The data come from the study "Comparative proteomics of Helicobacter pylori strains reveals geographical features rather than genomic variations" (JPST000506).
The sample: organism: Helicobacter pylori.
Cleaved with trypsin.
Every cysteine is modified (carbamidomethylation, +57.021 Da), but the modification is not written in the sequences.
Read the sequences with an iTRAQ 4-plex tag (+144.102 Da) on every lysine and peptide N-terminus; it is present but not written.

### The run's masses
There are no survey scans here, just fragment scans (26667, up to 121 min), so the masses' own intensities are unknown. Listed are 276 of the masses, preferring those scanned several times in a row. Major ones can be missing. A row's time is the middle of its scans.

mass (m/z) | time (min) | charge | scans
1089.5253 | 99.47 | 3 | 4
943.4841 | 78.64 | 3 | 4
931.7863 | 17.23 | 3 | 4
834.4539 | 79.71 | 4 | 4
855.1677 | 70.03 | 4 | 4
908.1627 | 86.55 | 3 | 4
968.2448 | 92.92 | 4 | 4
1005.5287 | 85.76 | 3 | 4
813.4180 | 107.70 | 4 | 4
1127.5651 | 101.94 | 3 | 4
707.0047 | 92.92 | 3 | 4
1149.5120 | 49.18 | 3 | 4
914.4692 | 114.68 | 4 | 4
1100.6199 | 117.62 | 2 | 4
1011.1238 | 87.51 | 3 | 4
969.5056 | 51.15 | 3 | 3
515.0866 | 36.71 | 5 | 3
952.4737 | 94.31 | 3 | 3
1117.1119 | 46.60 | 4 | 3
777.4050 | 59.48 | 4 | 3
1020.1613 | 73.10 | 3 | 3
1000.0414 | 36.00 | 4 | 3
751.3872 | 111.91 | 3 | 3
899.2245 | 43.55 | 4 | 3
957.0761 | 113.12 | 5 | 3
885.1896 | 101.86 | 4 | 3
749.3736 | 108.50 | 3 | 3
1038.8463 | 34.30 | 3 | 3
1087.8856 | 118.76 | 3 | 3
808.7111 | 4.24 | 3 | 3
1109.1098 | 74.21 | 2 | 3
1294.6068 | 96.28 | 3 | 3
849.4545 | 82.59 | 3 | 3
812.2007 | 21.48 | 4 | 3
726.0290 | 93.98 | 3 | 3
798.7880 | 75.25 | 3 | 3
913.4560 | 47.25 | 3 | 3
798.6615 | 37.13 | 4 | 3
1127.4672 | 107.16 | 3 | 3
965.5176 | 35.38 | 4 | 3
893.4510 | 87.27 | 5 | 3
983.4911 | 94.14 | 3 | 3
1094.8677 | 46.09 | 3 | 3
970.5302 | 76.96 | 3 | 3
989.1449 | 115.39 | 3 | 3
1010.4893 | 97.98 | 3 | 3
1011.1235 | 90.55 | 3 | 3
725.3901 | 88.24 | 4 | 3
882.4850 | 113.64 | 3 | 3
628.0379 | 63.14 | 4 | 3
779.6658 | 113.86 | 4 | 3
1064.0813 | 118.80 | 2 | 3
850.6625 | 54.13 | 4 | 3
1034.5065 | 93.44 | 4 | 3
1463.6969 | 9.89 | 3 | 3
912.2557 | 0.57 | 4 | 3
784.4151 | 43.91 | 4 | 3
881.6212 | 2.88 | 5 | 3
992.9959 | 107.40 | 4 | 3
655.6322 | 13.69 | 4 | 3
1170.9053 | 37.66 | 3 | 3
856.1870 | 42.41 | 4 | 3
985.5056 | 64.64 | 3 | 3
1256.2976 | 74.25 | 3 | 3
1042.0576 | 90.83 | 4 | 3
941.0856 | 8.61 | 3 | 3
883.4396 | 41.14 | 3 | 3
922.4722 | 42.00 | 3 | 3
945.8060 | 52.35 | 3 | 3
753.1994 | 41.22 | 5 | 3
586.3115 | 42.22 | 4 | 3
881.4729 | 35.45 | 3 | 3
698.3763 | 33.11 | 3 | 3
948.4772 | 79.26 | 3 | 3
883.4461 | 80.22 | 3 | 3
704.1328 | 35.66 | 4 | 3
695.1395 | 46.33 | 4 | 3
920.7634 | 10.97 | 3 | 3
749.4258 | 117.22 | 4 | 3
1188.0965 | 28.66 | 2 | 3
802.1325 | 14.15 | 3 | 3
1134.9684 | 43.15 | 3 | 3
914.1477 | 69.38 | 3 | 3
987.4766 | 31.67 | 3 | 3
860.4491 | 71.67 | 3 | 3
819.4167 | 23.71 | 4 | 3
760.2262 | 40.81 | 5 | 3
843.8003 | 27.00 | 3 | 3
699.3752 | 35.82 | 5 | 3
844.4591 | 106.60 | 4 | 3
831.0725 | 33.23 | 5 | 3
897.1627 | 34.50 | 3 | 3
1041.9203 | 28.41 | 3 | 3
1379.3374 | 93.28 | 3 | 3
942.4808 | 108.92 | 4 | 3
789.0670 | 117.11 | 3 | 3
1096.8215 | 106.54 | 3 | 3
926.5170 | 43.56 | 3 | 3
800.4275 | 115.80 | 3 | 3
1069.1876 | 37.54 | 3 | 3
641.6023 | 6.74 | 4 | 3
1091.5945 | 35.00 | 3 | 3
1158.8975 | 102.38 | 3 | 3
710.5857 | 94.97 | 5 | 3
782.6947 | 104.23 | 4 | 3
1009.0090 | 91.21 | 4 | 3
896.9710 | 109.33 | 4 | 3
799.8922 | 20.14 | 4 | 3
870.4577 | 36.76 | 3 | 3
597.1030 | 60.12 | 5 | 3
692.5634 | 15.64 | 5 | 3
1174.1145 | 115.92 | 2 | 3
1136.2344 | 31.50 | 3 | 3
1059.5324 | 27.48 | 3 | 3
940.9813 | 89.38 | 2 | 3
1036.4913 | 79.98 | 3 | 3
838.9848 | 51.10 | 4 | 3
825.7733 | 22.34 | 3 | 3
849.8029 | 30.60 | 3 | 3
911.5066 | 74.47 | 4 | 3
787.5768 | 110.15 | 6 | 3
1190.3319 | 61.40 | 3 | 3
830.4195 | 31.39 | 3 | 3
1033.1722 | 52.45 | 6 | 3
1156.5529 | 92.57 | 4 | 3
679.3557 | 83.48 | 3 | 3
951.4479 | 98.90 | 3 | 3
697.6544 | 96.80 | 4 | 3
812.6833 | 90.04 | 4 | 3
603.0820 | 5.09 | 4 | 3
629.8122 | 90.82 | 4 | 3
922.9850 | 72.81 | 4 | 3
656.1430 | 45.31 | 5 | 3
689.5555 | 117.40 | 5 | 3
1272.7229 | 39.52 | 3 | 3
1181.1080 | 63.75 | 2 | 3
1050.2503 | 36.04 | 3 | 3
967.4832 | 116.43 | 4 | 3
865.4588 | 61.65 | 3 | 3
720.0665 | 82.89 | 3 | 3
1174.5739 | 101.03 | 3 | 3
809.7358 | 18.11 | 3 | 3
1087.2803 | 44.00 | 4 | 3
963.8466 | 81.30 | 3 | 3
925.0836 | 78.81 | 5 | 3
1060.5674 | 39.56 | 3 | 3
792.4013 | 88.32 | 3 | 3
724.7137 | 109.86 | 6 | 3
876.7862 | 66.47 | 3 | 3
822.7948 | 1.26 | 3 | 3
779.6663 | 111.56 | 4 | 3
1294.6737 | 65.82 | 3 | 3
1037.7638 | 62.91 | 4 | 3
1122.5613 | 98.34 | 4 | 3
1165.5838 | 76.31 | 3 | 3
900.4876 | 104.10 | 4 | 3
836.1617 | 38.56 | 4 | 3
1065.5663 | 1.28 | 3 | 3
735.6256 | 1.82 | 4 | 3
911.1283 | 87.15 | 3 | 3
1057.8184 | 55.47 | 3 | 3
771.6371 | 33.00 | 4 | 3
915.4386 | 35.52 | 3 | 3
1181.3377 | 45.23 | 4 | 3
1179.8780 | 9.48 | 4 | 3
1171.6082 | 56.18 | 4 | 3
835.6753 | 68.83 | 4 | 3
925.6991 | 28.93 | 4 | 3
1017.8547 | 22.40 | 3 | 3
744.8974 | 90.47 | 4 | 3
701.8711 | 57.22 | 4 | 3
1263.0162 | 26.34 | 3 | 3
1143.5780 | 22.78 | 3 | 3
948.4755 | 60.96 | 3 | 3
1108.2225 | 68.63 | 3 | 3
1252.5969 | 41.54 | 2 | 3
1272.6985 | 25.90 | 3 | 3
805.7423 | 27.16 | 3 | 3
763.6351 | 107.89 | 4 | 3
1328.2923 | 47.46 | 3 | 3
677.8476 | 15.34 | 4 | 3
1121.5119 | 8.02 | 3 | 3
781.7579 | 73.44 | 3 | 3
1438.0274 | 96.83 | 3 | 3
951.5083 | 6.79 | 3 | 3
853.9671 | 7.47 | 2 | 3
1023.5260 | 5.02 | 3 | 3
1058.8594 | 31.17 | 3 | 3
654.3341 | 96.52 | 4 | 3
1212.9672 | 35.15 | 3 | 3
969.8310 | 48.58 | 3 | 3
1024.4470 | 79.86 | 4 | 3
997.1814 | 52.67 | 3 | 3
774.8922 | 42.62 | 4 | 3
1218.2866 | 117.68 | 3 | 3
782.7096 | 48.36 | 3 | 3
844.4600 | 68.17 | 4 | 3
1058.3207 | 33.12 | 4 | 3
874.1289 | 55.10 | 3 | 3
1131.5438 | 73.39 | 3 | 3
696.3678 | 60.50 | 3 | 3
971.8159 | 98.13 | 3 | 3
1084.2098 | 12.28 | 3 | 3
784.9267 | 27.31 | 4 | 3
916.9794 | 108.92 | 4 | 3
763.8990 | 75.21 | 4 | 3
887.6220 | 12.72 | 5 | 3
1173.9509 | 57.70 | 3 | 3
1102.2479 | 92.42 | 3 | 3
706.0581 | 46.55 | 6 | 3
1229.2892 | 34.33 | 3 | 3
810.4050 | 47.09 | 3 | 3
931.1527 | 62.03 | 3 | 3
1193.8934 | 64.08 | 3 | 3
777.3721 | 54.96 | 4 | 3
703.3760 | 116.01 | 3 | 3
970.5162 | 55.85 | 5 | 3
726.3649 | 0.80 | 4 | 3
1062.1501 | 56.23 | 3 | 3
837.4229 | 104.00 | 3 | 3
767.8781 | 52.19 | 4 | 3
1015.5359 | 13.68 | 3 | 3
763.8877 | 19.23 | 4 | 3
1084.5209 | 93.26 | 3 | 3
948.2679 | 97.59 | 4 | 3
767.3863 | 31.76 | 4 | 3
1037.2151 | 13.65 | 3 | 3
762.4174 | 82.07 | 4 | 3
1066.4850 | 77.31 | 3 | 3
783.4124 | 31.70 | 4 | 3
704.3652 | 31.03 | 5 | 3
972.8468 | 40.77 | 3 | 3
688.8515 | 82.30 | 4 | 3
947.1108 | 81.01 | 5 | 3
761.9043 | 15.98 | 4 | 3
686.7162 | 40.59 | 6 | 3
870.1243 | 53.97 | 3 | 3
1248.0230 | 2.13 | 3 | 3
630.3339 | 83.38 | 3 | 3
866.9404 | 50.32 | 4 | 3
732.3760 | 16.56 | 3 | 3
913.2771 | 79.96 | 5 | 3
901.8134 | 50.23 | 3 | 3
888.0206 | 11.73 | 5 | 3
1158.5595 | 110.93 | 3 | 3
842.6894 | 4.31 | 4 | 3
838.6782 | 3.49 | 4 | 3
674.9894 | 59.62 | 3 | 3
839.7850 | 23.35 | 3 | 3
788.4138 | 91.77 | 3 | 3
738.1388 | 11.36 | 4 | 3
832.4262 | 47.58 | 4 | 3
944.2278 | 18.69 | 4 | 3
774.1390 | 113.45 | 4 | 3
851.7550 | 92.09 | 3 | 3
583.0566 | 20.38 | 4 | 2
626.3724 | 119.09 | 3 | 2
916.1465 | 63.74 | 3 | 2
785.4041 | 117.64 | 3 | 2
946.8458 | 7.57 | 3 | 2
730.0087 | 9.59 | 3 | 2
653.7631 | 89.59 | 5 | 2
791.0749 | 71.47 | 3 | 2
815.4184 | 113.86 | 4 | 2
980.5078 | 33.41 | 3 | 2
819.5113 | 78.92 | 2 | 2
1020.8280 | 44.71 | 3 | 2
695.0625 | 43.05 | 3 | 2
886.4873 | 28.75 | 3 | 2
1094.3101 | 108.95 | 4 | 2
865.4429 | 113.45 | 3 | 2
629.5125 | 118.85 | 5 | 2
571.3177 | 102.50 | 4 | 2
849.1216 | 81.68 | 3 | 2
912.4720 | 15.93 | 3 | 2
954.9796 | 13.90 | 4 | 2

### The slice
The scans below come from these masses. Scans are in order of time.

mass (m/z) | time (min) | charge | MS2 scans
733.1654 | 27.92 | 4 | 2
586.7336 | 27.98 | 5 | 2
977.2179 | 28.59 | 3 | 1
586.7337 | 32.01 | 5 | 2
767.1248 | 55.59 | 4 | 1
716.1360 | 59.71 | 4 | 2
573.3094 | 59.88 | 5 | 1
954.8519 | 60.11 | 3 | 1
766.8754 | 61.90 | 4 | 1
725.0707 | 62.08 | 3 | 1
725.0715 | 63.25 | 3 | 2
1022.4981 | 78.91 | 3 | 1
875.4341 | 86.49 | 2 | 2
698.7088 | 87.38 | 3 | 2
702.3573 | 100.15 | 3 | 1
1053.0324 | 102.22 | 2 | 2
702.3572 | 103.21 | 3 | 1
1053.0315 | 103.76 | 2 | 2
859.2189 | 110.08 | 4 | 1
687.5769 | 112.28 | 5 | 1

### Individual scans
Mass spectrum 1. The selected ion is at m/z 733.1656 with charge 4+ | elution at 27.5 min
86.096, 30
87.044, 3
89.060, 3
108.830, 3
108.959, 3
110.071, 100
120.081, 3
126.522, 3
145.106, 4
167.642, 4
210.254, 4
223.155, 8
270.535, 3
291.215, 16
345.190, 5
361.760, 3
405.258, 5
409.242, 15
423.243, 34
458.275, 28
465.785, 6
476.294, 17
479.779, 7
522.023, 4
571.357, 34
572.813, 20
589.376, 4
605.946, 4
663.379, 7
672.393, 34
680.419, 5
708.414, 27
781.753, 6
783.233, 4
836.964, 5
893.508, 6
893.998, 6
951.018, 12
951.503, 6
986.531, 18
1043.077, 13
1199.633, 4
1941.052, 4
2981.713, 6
Explained peaks:
86.096,imm(L/I)
110.071,imm(H)
291.215,y1
345.190,b2
405.258,y2
423.243,b6^2+
458.275,b3
476.294,y3
479.779,b7^2+
571.357,b4
572.813,b9^2+
589.376,y4
663.379,y10-H2O^2+
672.393,y10^2+
680.419,a5
708.414,b5
836.964,y13^2+
893.508,y14^2+
951.018,y15^2+
986.531,y16^2+
1043.077,y17^2+
Putative peptide: AEIIHHLADLLTDQRDEILLANK
Conf.: very high

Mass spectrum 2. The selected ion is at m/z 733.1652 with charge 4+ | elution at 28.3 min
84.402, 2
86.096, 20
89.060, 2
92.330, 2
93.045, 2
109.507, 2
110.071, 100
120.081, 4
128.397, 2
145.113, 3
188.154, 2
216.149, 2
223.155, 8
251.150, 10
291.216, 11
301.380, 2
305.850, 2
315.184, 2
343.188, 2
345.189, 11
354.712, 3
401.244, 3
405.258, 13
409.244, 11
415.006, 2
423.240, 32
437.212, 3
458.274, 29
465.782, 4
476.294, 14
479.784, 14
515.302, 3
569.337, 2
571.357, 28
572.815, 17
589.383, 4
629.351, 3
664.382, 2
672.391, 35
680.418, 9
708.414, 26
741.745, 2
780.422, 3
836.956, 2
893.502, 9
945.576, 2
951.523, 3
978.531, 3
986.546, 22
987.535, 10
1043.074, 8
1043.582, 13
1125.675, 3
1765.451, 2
The same precursor as scan 1. Shared peaks include scan 1's y1, y2, y3, y4, y10^2+, y14^2+, y16^2+ and y17^2+.
Explained peaks:
86.096,imm(L/I)
110.071,imm(H)
188.154,a1
216.149,b1
223.155,int(IH-CO)
251.150,int(IH)
291.216,y1
345.189,b2
354.712,b5^2+
405.258,y2
423.240,b6^2+
437.212,int(HLAD)
458.274,b3
476.294,y3
479.784,b7^2+
515.302,b8^2+
571.357,b4
572.815,b9^2+
589.383,y4
629.351,b10^2+
672.391,y10^2+
680.418,a5
708.414,b5
780.422,y12^2+
893.502,y14^2+
986.546,y16^2+
1043.074,y17^2+
1043.582,y17^2+ isotope
Putative peptide: AEIIHHLADLLTDQRDEILLANK
Conf.: very high

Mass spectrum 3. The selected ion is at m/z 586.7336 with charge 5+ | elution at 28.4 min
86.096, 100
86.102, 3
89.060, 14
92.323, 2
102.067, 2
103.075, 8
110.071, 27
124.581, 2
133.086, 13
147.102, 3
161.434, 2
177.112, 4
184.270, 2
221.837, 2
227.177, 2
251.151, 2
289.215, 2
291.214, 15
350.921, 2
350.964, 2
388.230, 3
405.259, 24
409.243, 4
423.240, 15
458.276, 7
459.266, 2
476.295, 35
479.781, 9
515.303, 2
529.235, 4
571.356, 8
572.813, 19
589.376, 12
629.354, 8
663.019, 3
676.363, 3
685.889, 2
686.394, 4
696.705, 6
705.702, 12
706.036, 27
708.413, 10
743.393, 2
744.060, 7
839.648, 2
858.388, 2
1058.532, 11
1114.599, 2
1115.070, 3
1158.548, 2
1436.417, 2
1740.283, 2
The same neutral mass as scan 2, at another charge and at about the same time. Recurring here: that scan's b7^2+, b8^2+, b9^2+, b10^2+, y1, y2, y3 and y4.
Explained peaks:
86.096,imm(L/I)
110.071,imm(H)
251.151,int(IH)
291.214,y1
388.230,y2-NH3
405.259,y2
423.240,b6^2+
458.276,b3
459.266,y3-NH3
476.295,y3
479.781,b7^2+
515.303,b8^2+
529.235,int(QRDE)
571.356,b4
572.813,b9^2+
589.376,y4
629.354,b10^2+
685.889,b11^2+
686.394,b11^2+ isotope
705.702,b17^3+
706.036,b17^3+ isotope
708.413,b5
743.393,b18^3+
1114.599,b18^2+
Putative peptide: AEIIHHLADLLTDQRDEILLANK
Conf.: very high

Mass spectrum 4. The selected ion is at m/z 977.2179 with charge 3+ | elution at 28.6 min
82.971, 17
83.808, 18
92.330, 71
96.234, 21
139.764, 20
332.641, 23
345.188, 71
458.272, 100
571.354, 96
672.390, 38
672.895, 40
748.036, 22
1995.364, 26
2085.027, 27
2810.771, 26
The same neutral mass as scan 2, at another charge and at about the same time. Shared peaks include scan 2's b2, b3, b4 and y10^2+.
Explained peaks:
345.188,b2
458.272,b3
571.354,b4
672.390,y10^2+
672.895,y10^2+ isotope
Putative peptide: AEIIHHLADLLTDQRDEILLANK
Conf.: low

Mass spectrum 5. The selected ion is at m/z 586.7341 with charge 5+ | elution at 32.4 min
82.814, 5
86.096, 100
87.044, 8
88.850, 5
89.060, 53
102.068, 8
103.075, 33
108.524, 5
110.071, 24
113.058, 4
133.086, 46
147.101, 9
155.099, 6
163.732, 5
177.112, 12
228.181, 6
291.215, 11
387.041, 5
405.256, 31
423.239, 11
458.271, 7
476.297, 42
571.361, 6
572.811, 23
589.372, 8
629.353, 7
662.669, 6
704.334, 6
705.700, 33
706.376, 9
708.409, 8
The same neutral mass as scan 1, in a different charge state, but 5 min later. Recurring here: scan 1's b4, b5, b6^2+, b9^2+, y1, y2, y3 and y4.
Explained peaks:
86.096,imm(L/I)
110.071,imm(H)
291.215,y1
405.256,y2
423.239,b6^2+
458.271,b3
476.297,y3
571.361,b4
572.811,b9^2+
589.372,y4
629.353,b10^2+
705.700,b17^3+
708.409,b5
Putative peptide: AEIIHHLADLLTDQRDEILLANK
Conf.: very high

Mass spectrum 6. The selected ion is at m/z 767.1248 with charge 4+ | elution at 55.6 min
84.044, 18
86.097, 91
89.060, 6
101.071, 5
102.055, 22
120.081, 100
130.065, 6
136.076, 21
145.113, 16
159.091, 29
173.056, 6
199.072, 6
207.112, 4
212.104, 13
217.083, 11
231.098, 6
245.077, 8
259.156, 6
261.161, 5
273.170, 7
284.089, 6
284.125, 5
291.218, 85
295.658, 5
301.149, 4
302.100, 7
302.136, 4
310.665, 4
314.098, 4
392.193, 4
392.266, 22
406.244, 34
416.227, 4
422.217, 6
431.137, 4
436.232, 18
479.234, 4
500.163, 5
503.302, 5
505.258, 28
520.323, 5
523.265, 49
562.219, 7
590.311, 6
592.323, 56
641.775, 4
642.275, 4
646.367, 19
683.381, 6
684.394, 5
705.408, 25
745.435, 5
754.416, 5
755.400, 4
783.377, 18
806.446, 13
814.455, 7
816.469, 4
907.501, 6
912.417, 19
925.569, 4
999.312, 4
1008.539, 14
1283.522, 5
Explained peaks:
84.044,imm(E-H2O)
86.097,imm(L/I)
101.071,imm(Q)
102.055,imm(E)
120.081,imm(F)
136.076,imm(Y)
159.091,imm(W)
173.056,int(DG)
199.072,int(ES-H2O)
217.083,int(ES)
245.077,int(ED)
273.170,b1
284.089,int(EDG-H2O)
291.218,y1
302.100,int(EDG)
392.266,y2
436.232,b2
503.302,y3-NH3
520.323,y3
646.367,b4
683.381,y4
745.435,b5
754.416,y5
814.455,b6-H2O
Putative peptide: QYPIVSIEDGLDESDWDGFAYQTK with an M+1 precursor
Conf.: high

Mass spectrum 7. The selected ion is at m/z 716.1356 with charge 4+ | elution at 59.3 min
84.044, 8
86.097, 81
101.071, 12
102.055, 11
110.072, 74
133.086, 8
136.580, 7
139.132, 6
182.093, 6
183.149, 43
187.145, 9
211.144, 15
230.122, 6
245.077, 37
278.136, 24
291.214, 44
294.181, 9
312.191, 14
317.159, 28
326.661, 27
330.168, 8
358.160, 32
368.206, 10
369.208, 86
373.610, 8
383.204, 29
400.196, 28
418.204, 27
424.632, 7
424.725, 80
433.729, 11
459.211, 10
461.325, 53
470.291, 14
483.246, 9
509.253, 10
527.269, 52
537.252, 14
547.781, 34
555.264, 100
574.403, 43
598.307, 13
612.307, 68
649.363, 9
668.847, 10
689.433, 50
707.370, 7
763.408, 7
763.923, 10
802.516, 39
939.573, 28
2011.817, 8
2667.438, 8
Explained peaks:
84.044,imm(E-H2O)
86.097,imm(L/I)
101.071,imm(Q)
102.055,imm(E)
110.072,imm(H)
183.149,int(PL-CO)
211.144,int(PL)
245.077,int(DE)
278.136,b4^2+
291.214,y1
294.181,int(PLT-H2O)
312.191,int(PLT)
317.159,b2
326.661,b5^2+
330.168,int(TLD)
358.160,int(LDE)
383.204,b6^2+
400.196,b3-H2O
418.204,b3
424.725,b7-H2O^2+
433.729,b7^2+
459.211,int(TLDE)
461.325,y3
470.291,y7^2+
527.269,a4
537.252,b4-H2O
547.781,b9^2+
555.264,b4
574.403,y4
612.307,b10^2+
649.363,y10^2+
668.847,b11^2+
689.433,y5
802.516,y6
939.573,y7
Putative peptide: GDTHPLTLDEILDETQHLDIGLK
Conf.: very high

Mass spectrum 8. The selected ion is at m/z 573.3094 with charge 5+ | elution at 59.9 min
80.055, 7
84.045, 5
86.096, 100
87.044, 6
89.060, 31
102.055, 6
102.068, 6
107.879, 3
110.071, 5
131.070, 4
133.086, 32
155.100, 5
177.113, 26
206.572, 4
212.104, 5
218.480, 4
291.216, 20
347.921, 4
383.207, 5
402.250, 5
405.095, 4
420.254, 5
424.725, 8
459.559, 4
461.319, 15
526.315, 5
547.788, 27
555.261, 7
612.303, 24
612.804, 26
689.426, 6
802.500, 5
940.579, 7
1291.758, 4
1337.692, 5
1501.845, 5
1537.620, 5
Explained peaks:
84.045,imm(E-H2O)
86.096,imm(L/I)
102.055,imm(E)
110.071,imm(H)
291.216,y1
383.207,b6^2+
424.725,b7-H2O^2+
461.319,y3
547.788,b9^2+
555.261,b4
612.303,b10^2+
612.804,b10^2+ isotope
689.426,y5
802.500,y6
Putative peptide: GDTHPLTLDEILDETQHLDIGLK with an M+1 precursor
Conf.: high

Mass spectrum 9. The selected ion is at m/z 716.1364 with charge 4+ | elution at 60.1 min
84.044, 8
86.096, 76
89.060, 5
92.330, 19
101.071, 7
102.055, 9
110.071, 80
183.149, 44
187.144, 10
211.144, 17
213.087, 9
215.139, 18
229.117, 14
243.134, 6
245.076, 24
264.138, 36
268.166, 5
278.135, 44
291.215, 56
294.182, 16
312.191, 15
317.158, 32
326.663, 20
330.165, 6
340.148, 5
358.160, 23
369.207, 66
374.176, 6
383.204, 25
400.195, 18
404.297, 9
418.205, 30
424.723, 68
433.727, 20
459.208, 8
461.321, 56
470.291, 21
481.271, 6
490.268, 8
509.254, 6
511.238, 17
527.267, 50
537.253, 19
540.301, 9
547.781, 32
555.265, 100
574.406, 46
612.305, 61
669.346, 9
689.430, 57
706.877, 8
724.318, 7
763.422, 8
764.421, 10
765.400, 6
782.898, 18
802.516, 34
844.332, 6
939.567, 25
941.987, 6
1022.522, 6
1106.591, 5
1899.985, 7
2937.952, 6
The same precursor as scan 7. Recurring here: scan 7's b10^2+, y1, y3, y4, y5, y6, y7 and y7^2+.
Explained peaks:
84.044,imm(E-H2O)
86.096,imm(L/I)
101.071,imm(Q)
102.055,imm(E)
110.071,imm(H)
183.149,int(PL-CO)
187.144,int(LT-CO)
211.144,int(PL)
215.139,int(LT)
229.117,int(LD)
243.134,int(EI)
245.076,int(DE)
278.135,b4^2+
291.215,y1
294.182,int(PLT-H2O)
312.191,int(PLT)
317.158,b2
326.663,b5^2+
330.165,int(TLD)
340.148,int(LDE-H2O)
358.160,int(LDE)
383.204,b6^2+
400.195,b3-H2O
404.297,y2
418.205,b3
424.723,b7-H2O^2+
433.727,b7^2+
459.208,int(TLDE)
461.321,y3
470.291,y7^2+
481.271,b8-H2O^2+
490.268,b8^2+
527.267,a4
537.253,b4-H2O
540.301,int(PLTLD)
547.781,b9^2+
555.265,b4
574.406,y4
612.305,b10^2+
669.346,int(PLTLDE)
689.430,y5
706.877,y11^2+
763.422,y12^2+
765.400,b6
782.898,b13^2+
802.516,y6
939.567,y7
941.987,y15^2+
Putative peptide: GDTHPLTLDEILDETQHLDIGLK
Conf.: very high

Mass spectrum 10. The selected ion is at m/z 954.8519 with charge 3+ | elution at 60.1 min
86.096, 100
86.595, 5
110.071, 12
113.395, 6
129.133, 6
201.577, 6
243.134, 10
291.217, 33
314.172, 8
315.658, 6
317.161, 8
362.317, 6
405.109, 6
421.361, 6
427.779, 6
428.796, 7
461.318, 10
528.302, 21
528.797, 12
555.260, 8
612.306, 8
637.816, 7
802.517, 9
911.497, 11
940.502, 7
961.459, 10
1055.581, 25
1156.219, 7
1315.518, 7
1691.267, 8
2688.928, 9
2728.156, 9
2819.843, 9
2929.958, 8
Explained peaks:
86.096,imm(L/I)
110.071,imm(H)
243.134,int(EI)
291.217,y1
317.161,b2
461.318,y3
555.260,b4
612.306,b10^2+
802.517,y6
Putative peptide: GDTHPLTLDEILDETQHLDIGLK with an M+1 precursor
Conf.: high

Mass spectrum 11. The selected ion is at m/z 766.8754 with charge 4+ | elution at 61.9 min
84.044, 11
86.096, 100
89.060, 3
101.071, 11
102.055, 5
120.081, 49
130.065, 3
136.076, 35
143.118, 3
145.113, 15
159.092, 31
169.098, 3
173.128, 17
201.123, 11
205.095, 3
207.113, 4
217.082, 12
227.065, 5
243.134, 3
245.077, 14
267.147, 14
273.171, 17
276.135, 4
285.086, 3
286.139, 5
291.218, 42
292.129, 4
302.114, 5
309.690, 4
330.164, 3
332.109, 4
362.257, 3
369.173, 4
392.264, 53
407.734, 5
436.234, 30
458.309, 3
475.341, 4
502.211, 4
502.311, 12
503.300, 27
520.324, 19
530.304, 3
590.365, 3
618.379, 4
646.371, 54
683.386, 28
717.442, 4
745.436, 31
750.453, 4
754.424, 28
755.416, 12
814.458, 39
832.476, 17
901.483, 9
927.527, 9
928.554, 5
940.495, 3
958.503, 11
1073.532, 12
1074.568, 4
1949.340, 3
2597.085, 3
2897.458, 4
Explained peaks:
84.044,imm(E-H2O)
86.096,imm(L/I)
101.071,imm(Q)
102.055,imm(E)
120.081,imm(F)
136.076,imm(Y)
159.092,imm(W)
173.128,int(SI-CO)
201.123,int(SI)
217.082,int(ES)
227.065,int(ED-H2O)
243.134,int(IE)
245.077,int(ED)
273.171,b1
276.135,int(GFA)
286.139,int(DGL)
291.218,y1
292.129,int(YQ)
302.114,int(DW)
332.109,int(DES)
392.264,y2
436.234,b2
502.311,y3-H2O
503.300,y3-NH3
520.324,y3
618.379,a4
646.371,b4
683.386,y4
717.442,a5
745.436,b5
754.424,y5
814.458,b6-H2O
832.476,b6
901.483,y6
927.527,b7-H2O
940.495,y7-H2O
958.503,y7
1073.532,y8
Putative peptide: QYPIVSIEDGLDESDWDGFAYQTK
Conf.: very high

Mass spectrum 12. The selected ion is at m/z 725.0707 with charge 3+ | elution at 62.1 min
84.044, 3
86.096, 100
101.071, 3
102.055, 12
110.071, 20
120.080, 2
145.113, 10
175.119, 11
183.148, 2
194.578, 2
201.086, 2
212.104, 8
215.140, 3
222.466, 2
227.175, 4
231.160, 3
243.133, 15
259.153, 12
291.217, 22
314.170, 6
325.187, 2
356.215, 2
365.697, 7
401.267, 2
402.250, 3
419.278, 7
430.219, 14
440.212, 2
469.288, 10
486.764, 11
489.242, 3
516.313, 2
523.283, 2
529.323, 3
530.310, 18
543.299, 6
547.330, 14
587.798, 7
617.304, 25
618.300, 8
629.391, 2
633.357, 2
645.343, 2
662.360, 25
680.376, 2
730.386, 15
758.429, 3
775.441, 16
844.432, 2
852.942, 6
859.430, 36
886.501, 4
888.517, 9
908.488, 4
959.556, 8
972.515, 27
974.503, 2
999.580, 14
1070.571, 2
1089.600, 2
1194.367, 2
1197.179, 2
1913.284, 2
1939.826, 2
Explained peaks:
84.044,imm(E-H2O)
86.096,imm(L/I)
101.071,imm(Q)
102.055,imm(E)
201.086,int(EA)
215.140,int(IE-CO)
227.175,int(LL)
243.133,int(IE)
291.217,y1
314.170,int(LEA)
402.250,y2-NH3
419.278,y2
489.242,b3
529.323,y3-H2O
530.310,y3-NH3
547.330,y3
617.304,b4
645.343,y4-NH3
662.360,y4
730.386,b5
758.429,y5-NH3
775.441,y5
859.430,b6
888.517,y6
959.556,y7
972.515,b7
Putative peptide: TNEQIELLEALLDQQK
Conf.: very high

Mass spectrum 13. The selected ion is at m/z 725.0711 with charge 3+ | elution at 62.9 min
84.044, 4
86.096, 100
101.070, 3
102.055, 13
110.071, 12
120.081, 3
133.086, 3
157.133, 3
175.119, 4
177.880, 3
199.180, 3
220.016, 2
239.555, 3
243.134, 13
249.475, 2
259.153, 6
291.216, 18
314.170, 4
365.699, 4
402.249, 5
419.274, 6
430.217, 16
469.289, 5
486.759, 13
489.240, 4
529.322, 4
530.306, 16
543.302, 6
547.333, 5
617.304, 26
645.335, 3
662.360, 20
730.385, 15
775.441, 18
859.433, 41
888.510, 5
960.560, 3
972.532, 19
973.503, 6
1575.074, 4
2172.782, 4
The same precursor as scan 12. The peaks in common include that scan's b5, b6, y1, y2, y3, y4, y5 and y6.
Explained peaks:
84.044,imm(E-H2O)
86.096,imm(L/I)
101.070,imm(Q)
102.055,imm(E)
243.134,int(IE)
291.216,y1
314.170,int(LEA)
402.249,y2-NH3
419.274,y2
489.240,b3
529.322,y3-H2O
530.306,y3-NH3
547.333,y3
617.304,b4
645.335,y4-NH3
662.360,y4
730.385,b5
775.441,y5
859.433,b6
888.510,y6
Putative peptide: TNEQIELLEALLDQQK
Conf.: very high

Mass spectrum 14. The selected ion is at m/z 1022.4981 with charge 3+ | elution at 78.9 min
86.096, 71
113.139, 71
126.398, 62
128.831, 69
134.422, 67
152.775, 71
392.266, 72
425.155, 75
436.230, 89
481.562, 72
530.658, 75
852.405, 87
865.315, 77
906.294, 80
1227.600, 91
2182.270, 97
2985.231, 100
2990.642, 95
Explained peaks:
86.096,imm(L/I)
392.266,y2
436.230,b2
Putative peptide: QYPIVSIEDGLDESDWDGFAYQTK with an M+1 precursor
Conf.: very low

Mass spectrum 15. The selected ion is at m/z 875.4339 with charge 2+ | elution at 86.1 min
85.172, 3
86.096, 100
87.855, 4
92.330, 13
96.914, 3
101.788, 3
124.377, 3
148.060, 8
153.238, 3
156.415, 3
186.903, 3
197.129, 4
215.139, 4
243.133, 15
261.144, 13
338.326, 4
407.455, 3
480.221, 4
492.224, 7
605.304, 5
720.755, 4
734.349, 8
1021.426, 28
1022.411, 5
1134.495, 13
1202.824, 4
Explained peaks:
86.096,imm(L/I)
148.060,y1
197.129,int(TL-H2O)
215.139,int(TL)
243.133,y2-H2O
261.144,y2
492.224,b3
605.304,b4
734.349,b5
1021.426,b8
Putative peptide: DMTLEGDDLILEIE
Conf.: very high

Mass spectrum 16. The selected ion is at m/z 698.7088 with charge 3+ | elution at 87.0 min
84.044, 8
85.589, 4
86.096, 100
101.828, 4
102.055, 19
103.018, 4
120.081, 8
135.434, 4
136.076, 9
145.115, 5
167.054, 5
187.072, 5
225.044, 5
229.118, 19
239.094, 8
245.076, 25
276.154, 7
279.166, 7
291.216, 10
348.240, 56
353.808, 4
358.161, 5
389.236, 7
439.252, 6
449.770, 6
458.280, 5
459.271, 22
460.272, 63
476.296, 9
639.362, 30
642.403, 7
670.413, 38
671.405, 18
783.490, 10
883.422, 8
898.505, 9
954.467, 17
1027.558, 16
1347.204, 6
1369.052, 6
Explained peaks:
84.044,imm(E-H2O)
86.096,imm(L/I)
102.055,imm(E)
136.076,imm(Y)
187.072,int(AD)
229.118,int(LD)
245.076,int(DE)
276.154,b1
291.216,y1
348.240,y2
358.161,int(LDE)
389.236,b2
459.271,y3-NH3
460.272,b3
476.296,y3
639.362,y4
670.413,b5
783.490,b6
883.422,y6
898.505,b7
954.467,y7
1027.558,b8
Putative peptide: MIAPILDEIADEYQGK
Conf.: very high

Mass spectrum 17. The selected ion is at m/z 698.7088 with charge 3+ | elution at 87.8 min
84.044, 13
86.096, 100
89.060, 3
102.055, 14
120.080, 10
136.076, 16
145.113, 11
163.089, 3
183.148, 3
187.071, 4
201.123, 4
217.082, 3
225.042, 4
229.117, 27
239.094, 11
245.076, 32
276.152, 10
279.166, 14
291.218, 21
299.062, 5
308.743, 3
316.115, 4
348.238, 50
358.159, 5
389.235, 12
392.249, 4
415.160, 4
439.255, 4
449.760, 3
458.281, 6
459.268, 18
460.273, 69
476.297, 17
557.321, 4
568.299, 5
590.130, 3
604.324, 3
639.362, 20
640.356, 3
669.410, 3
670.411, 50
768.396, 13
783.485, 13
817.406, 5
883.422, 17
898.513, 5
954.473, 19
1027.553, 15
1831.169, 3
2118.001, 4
The same precursor as scan 16. Shared peaks include scan 16's b7, b8, y1, y2, y3, y4, y6 and y7.
Explained peaks:
84.044,imm(E-H2O)
86.096,imm(L/I)
102.055,imm(E)
136.076,imm(Y)
187.071,int(AD)
201.123,int(LD-CO)
217.082,int(DE-CO)
229.117,int(LD)
245.076,int(DE)
276.152,b1
291.218,y1
316.115,int(ADE)
348.238,y2
358.159,int(LDE)
389.235,b2
439.255,int(PILD)
459.268,y3-NH3
460.273,b3
476.297,y3
557.321,b4
568.299,int(PILDE)
639.362,y4
670.411,b5
768.396,y5
783.485,b6
883.422,y6
898.513,b7
954.473,y7
1027.553,b8
Putative peptide: MIAPILDEIADEYQGK
Conf.: very high

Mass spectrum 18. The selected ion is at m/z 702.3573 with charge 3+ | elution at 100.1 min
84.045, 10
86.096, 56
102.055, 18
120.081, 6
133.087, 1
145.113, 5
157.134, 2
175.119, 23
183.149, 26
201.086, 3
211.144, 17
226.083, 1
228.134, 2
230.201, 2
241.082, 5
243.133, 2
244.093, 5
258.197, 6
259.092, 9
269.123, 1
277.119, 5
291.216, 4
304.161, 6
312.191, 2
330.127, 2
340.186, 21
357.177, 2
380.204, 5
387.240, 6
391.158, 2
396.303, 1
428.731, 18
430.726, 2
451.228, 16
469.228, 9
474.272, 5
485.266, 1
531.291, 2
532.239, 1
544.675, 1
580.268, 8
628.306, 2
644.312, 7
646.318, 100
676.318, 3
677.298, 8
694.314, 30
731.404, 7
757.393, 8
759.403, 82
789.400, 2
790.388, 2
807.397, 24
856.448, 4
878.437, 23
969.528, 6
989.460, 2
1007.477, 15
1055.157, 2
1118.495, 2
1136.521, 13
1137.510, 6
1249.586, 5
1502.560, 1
Explained peaks:
84.045,imm(E-H2O)
86.096,imm(L/I)
102.055,imm(E)
120.081,imm(F)
175.119,y1
183.149,int(LP-CO)
201.086,int(EA)
211.144,int(LP)
226.083,int(NE-H2O)
228.134,int(LN)
230.201,a1
241.082,int(EE-H2O)
243.133,int(LE)
244.093,int(NE)
258.197,b1
259.092,int(EE)
277.119,int(EF)
304.161,y2
330.127,int(EEA)
340.186,int(PLE)
357.177,int(LNE)
387.240,b2
391.158,int(NEF)
451.228,y3
469.228,int(PLEE)
474.272,b3
531.291,b4
580.268,y4
628.306,b5-H2O
646.318,b5
676.318,y5-H2O
677.298,y5-NH3
694.314,y5
731.404,a6
759.403,b6
789.400,y6-H2O
790.388,y6-NH3
807.397,y6
856.448,b7
878.437,y7
969.528,b8
989.460,y8-H2O
1007.477,y8
1118.495,y9-H2O
1136.521,y9
1249.586,y10
Putative peptide: LESGDLPLEEALNEFER
Conf.: very high

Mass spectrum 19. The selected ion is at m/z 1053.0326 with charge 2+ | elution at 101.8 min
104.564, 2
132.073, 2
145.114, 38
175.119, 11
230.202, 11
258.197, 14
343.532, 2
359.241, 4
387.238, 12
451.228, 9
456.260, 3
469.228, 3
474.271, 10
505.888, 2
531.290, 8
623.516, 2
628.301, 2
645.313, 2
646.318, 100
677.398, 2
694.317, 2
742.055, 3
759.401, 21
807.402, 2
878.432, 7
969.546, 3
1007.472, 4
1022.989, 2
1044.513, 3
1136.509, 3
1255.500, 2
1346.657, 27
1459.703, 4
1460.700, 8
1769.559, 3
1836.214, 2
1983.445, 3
Same neutral mass as scan 18, in a different charge state, but 2 min later. The peaks in common include that scan's b8, y1, y3, y5, y6, y7, y8 and y9.
Explained peaks:
175.119,y1
230.202,a1
258.197,b1
359.241,a2
387.238,b2
451.228,y3
456.260,b3-H2O
469.228,int(PLEE)
474.271,b3
531.290,b4
628.301,b5-H2O
646.318,b5
694.317,y5
759.401,b6
807.402,y6
878.432,y7
969.546,b8
1007.472,y8
1044.513,precursor-NH3^2+
1136.509,y9
1346.657,y11
Putative peptide: LESGDLPLEEALNEFER
Conf.: very high

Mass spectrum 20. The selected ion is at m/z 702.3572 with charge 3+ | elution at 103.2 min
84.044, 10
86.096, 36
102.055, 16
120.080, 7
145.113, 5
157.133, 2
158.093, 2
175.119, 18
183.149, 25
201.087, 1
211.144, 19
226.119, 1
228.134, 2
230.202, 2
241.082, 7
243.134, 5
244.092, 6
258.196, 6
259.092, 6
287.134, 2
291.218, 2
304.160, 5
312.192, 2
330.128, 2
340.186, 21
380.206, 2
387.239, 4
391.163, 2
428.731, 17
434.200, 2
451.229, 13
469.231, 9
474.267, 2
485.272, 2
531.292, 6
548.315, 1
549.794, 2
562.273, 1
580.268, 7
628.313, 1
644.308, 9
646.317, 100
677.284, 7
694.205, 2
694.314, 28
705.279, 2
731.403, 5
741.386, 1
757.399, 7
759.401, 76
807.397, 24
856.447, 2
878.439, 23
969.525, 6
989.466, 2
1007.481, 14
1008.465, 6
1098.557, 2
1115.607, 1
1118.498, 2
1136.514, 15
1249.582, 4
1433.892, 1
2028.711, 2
Same precursor as scan 18, but 3 min later. The peaks in common include scan 18's y3, y4, y5, y6, y7, y8, y9 and y10.
Explained peaks:
84.044,imm(E-H2O)
86.096,imm(L/I)
102.055,imm(E)
120.080,imm(F)
158.093,y1-NH3
175.119,y1
183.149,int(LP-CO)
201.087,int(EA)
211.144,int(LP)
226.119,y3^2+
228.134,int(LN)
230.202,a1
241.082,int(EE-H2O)
243.134,int(LE)
244.092,int(NE)
258.196,b1
259.092,int(EE)
287.134,y2-NH3
304.160,y2
330.128,int(EEA)
340.186,int(PLE)
387.239,b2
391.163,int(NEF)
434.200,y3-NH3
451.229,y3
469.231,int(PLEE)
474.267,b3
531.292,b4
580.268,y4
628.313,b5-H2O
646.317,b5
677.284,y5-NH3
694.314,y5
731.403,a6
741.386,b6-H2O
759.401,b6
807.397,y6
856.447,b7
878.439,y7
969.525,b8
989.466,y8-H2O
1007.481,y8
1118.498,y9-H2O
1136.514,y9
1249.582,y10
Putative peptide: LESGDLPLEEALNEFER
Conf.: very high

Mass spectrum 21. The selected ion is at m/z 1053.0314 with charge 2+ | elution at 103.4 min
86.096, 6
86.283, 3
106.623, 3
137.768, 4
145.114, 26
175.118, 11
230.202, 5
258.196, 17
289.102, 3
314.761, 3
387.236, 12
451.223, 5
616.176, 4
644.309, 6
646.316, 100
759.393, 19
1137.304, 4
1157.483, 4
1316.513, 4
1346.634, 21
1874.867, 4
The same neutral mass as scan 20, in a different charge state and at about the same time. Shared peaks include scan 20's b1, b2, b5, b6, y1 and y3.
Explained peaks:
86.096,imm(L/I)
175.118,y1
230.202,a1
258.196,b1
387.236,b2
451.223,y3
646.316,b5
759.393,b6
1346.634,y11
Putative peptide: LESGDLPLEEALNEFER
Conf.: high

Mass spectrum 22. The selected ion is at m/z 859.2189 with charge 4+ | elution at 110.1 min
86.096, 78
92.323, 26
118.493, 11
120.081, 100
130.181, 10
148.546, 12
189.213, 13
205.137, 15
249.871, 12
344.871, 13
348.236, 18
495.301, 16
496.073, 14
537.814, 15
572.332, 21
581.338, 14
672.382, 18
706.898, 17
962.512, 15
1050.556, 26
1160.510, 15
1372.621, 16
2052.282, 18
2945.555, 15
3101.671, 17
Explained peaks:
86.096,imm(L/I)
120.081,imm(F)
348.236,y2
495.301,y3
537.814,b8^2+
572.332,b9-H2O^2+
581.338,b9^2+
672.382,b11-H2O^2+
1050.556,y9
Putative peptide: KVDSSVLGSLSSVPLTGFSFSPGNSSLFGK
Conf.: low

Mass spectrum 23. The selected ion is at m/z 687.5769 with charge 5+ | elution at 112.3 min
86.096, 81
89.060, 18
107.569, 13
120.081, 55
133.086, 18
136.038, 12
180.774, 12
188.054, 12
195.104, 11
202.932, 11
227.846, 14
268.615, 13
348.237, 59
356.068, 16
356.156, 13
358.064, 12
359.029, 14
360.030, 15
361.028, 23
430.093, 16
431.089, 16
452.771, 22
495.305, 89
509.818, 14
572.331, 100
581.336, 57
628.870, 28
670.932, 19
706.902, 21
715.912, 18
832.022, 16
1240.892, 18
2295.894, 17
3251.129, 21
Explained peaks:
86.096,imm(L/I)
120.081,imm(F)
348.237,y2
356.156,int(SPGN)
452.771,b6^2+
495.305,y3
572.331,b9-H2O^2+
581.336,b9^2+
628.870,b10-H2O^2+
715.912,b12-H2O^2+
Putative peptide: KVDSSVLGSLSSVPLTGFSFSPGNSSLFGK
Conf.: low

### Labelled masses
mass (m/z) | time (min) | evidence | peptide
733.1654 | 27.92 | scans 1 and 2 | AEIIHHLADLLTDQRDEILLANK
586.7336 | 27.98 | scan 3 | AEIIHHLADLLTDQRDEILLANK
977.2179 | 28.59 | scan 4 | AEIIHHLADLLTDQRDEILLANK (uncertain)
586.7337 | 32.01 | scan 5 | AEIIHHLADLLTDQRDEILLANK
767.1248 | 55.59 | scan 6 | QYPIVSIEDGLDESDWDGFAYQTK with an M+1 precursor
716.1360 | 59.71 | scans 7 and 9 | GDTHPLTLDEILDETQHLDIGLK
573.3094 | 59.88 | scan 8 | GDTHPLTLDEILDETQHLDIGLK with an M+1 precursor
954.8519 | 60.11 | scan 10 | GDTHPLTLDEILDETQHLDIGLK with an M+1 precursor
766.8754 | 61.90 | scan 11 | QYPIVSIEDGLDESDWDGFAYQTK
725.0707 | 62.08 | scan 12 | TNEQIELLEALLDQQK
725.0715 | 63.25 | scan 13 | TNEQIELLEALLDQQK
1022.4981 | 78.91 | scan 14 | QYPIVSIEDGLDESDWDGFAYQTK with an M+1 precursor (only a guess)
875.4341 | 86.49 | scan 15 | DMTLEGDDLILEIE
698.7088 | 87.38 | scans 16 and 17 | MIAPILDEIADEYQGK
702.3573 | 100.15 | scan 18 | LESGDLPLEEALNEFER
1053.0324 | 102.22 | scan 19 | LESGDLPLEEALNEFER
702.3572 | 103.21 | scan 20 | LESGDLPLEEALNEFER
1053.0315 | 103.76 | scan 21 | LESGDLPLEEALNEFER
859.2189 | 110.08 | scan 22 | KVDSSVLGSLSSVPLTGFSFSPGNSSLFGK (uncertain)
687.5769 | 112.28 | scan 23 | KVDSSVLGSLSSVPLTGFSFSPGNSSLFGK (uncertain)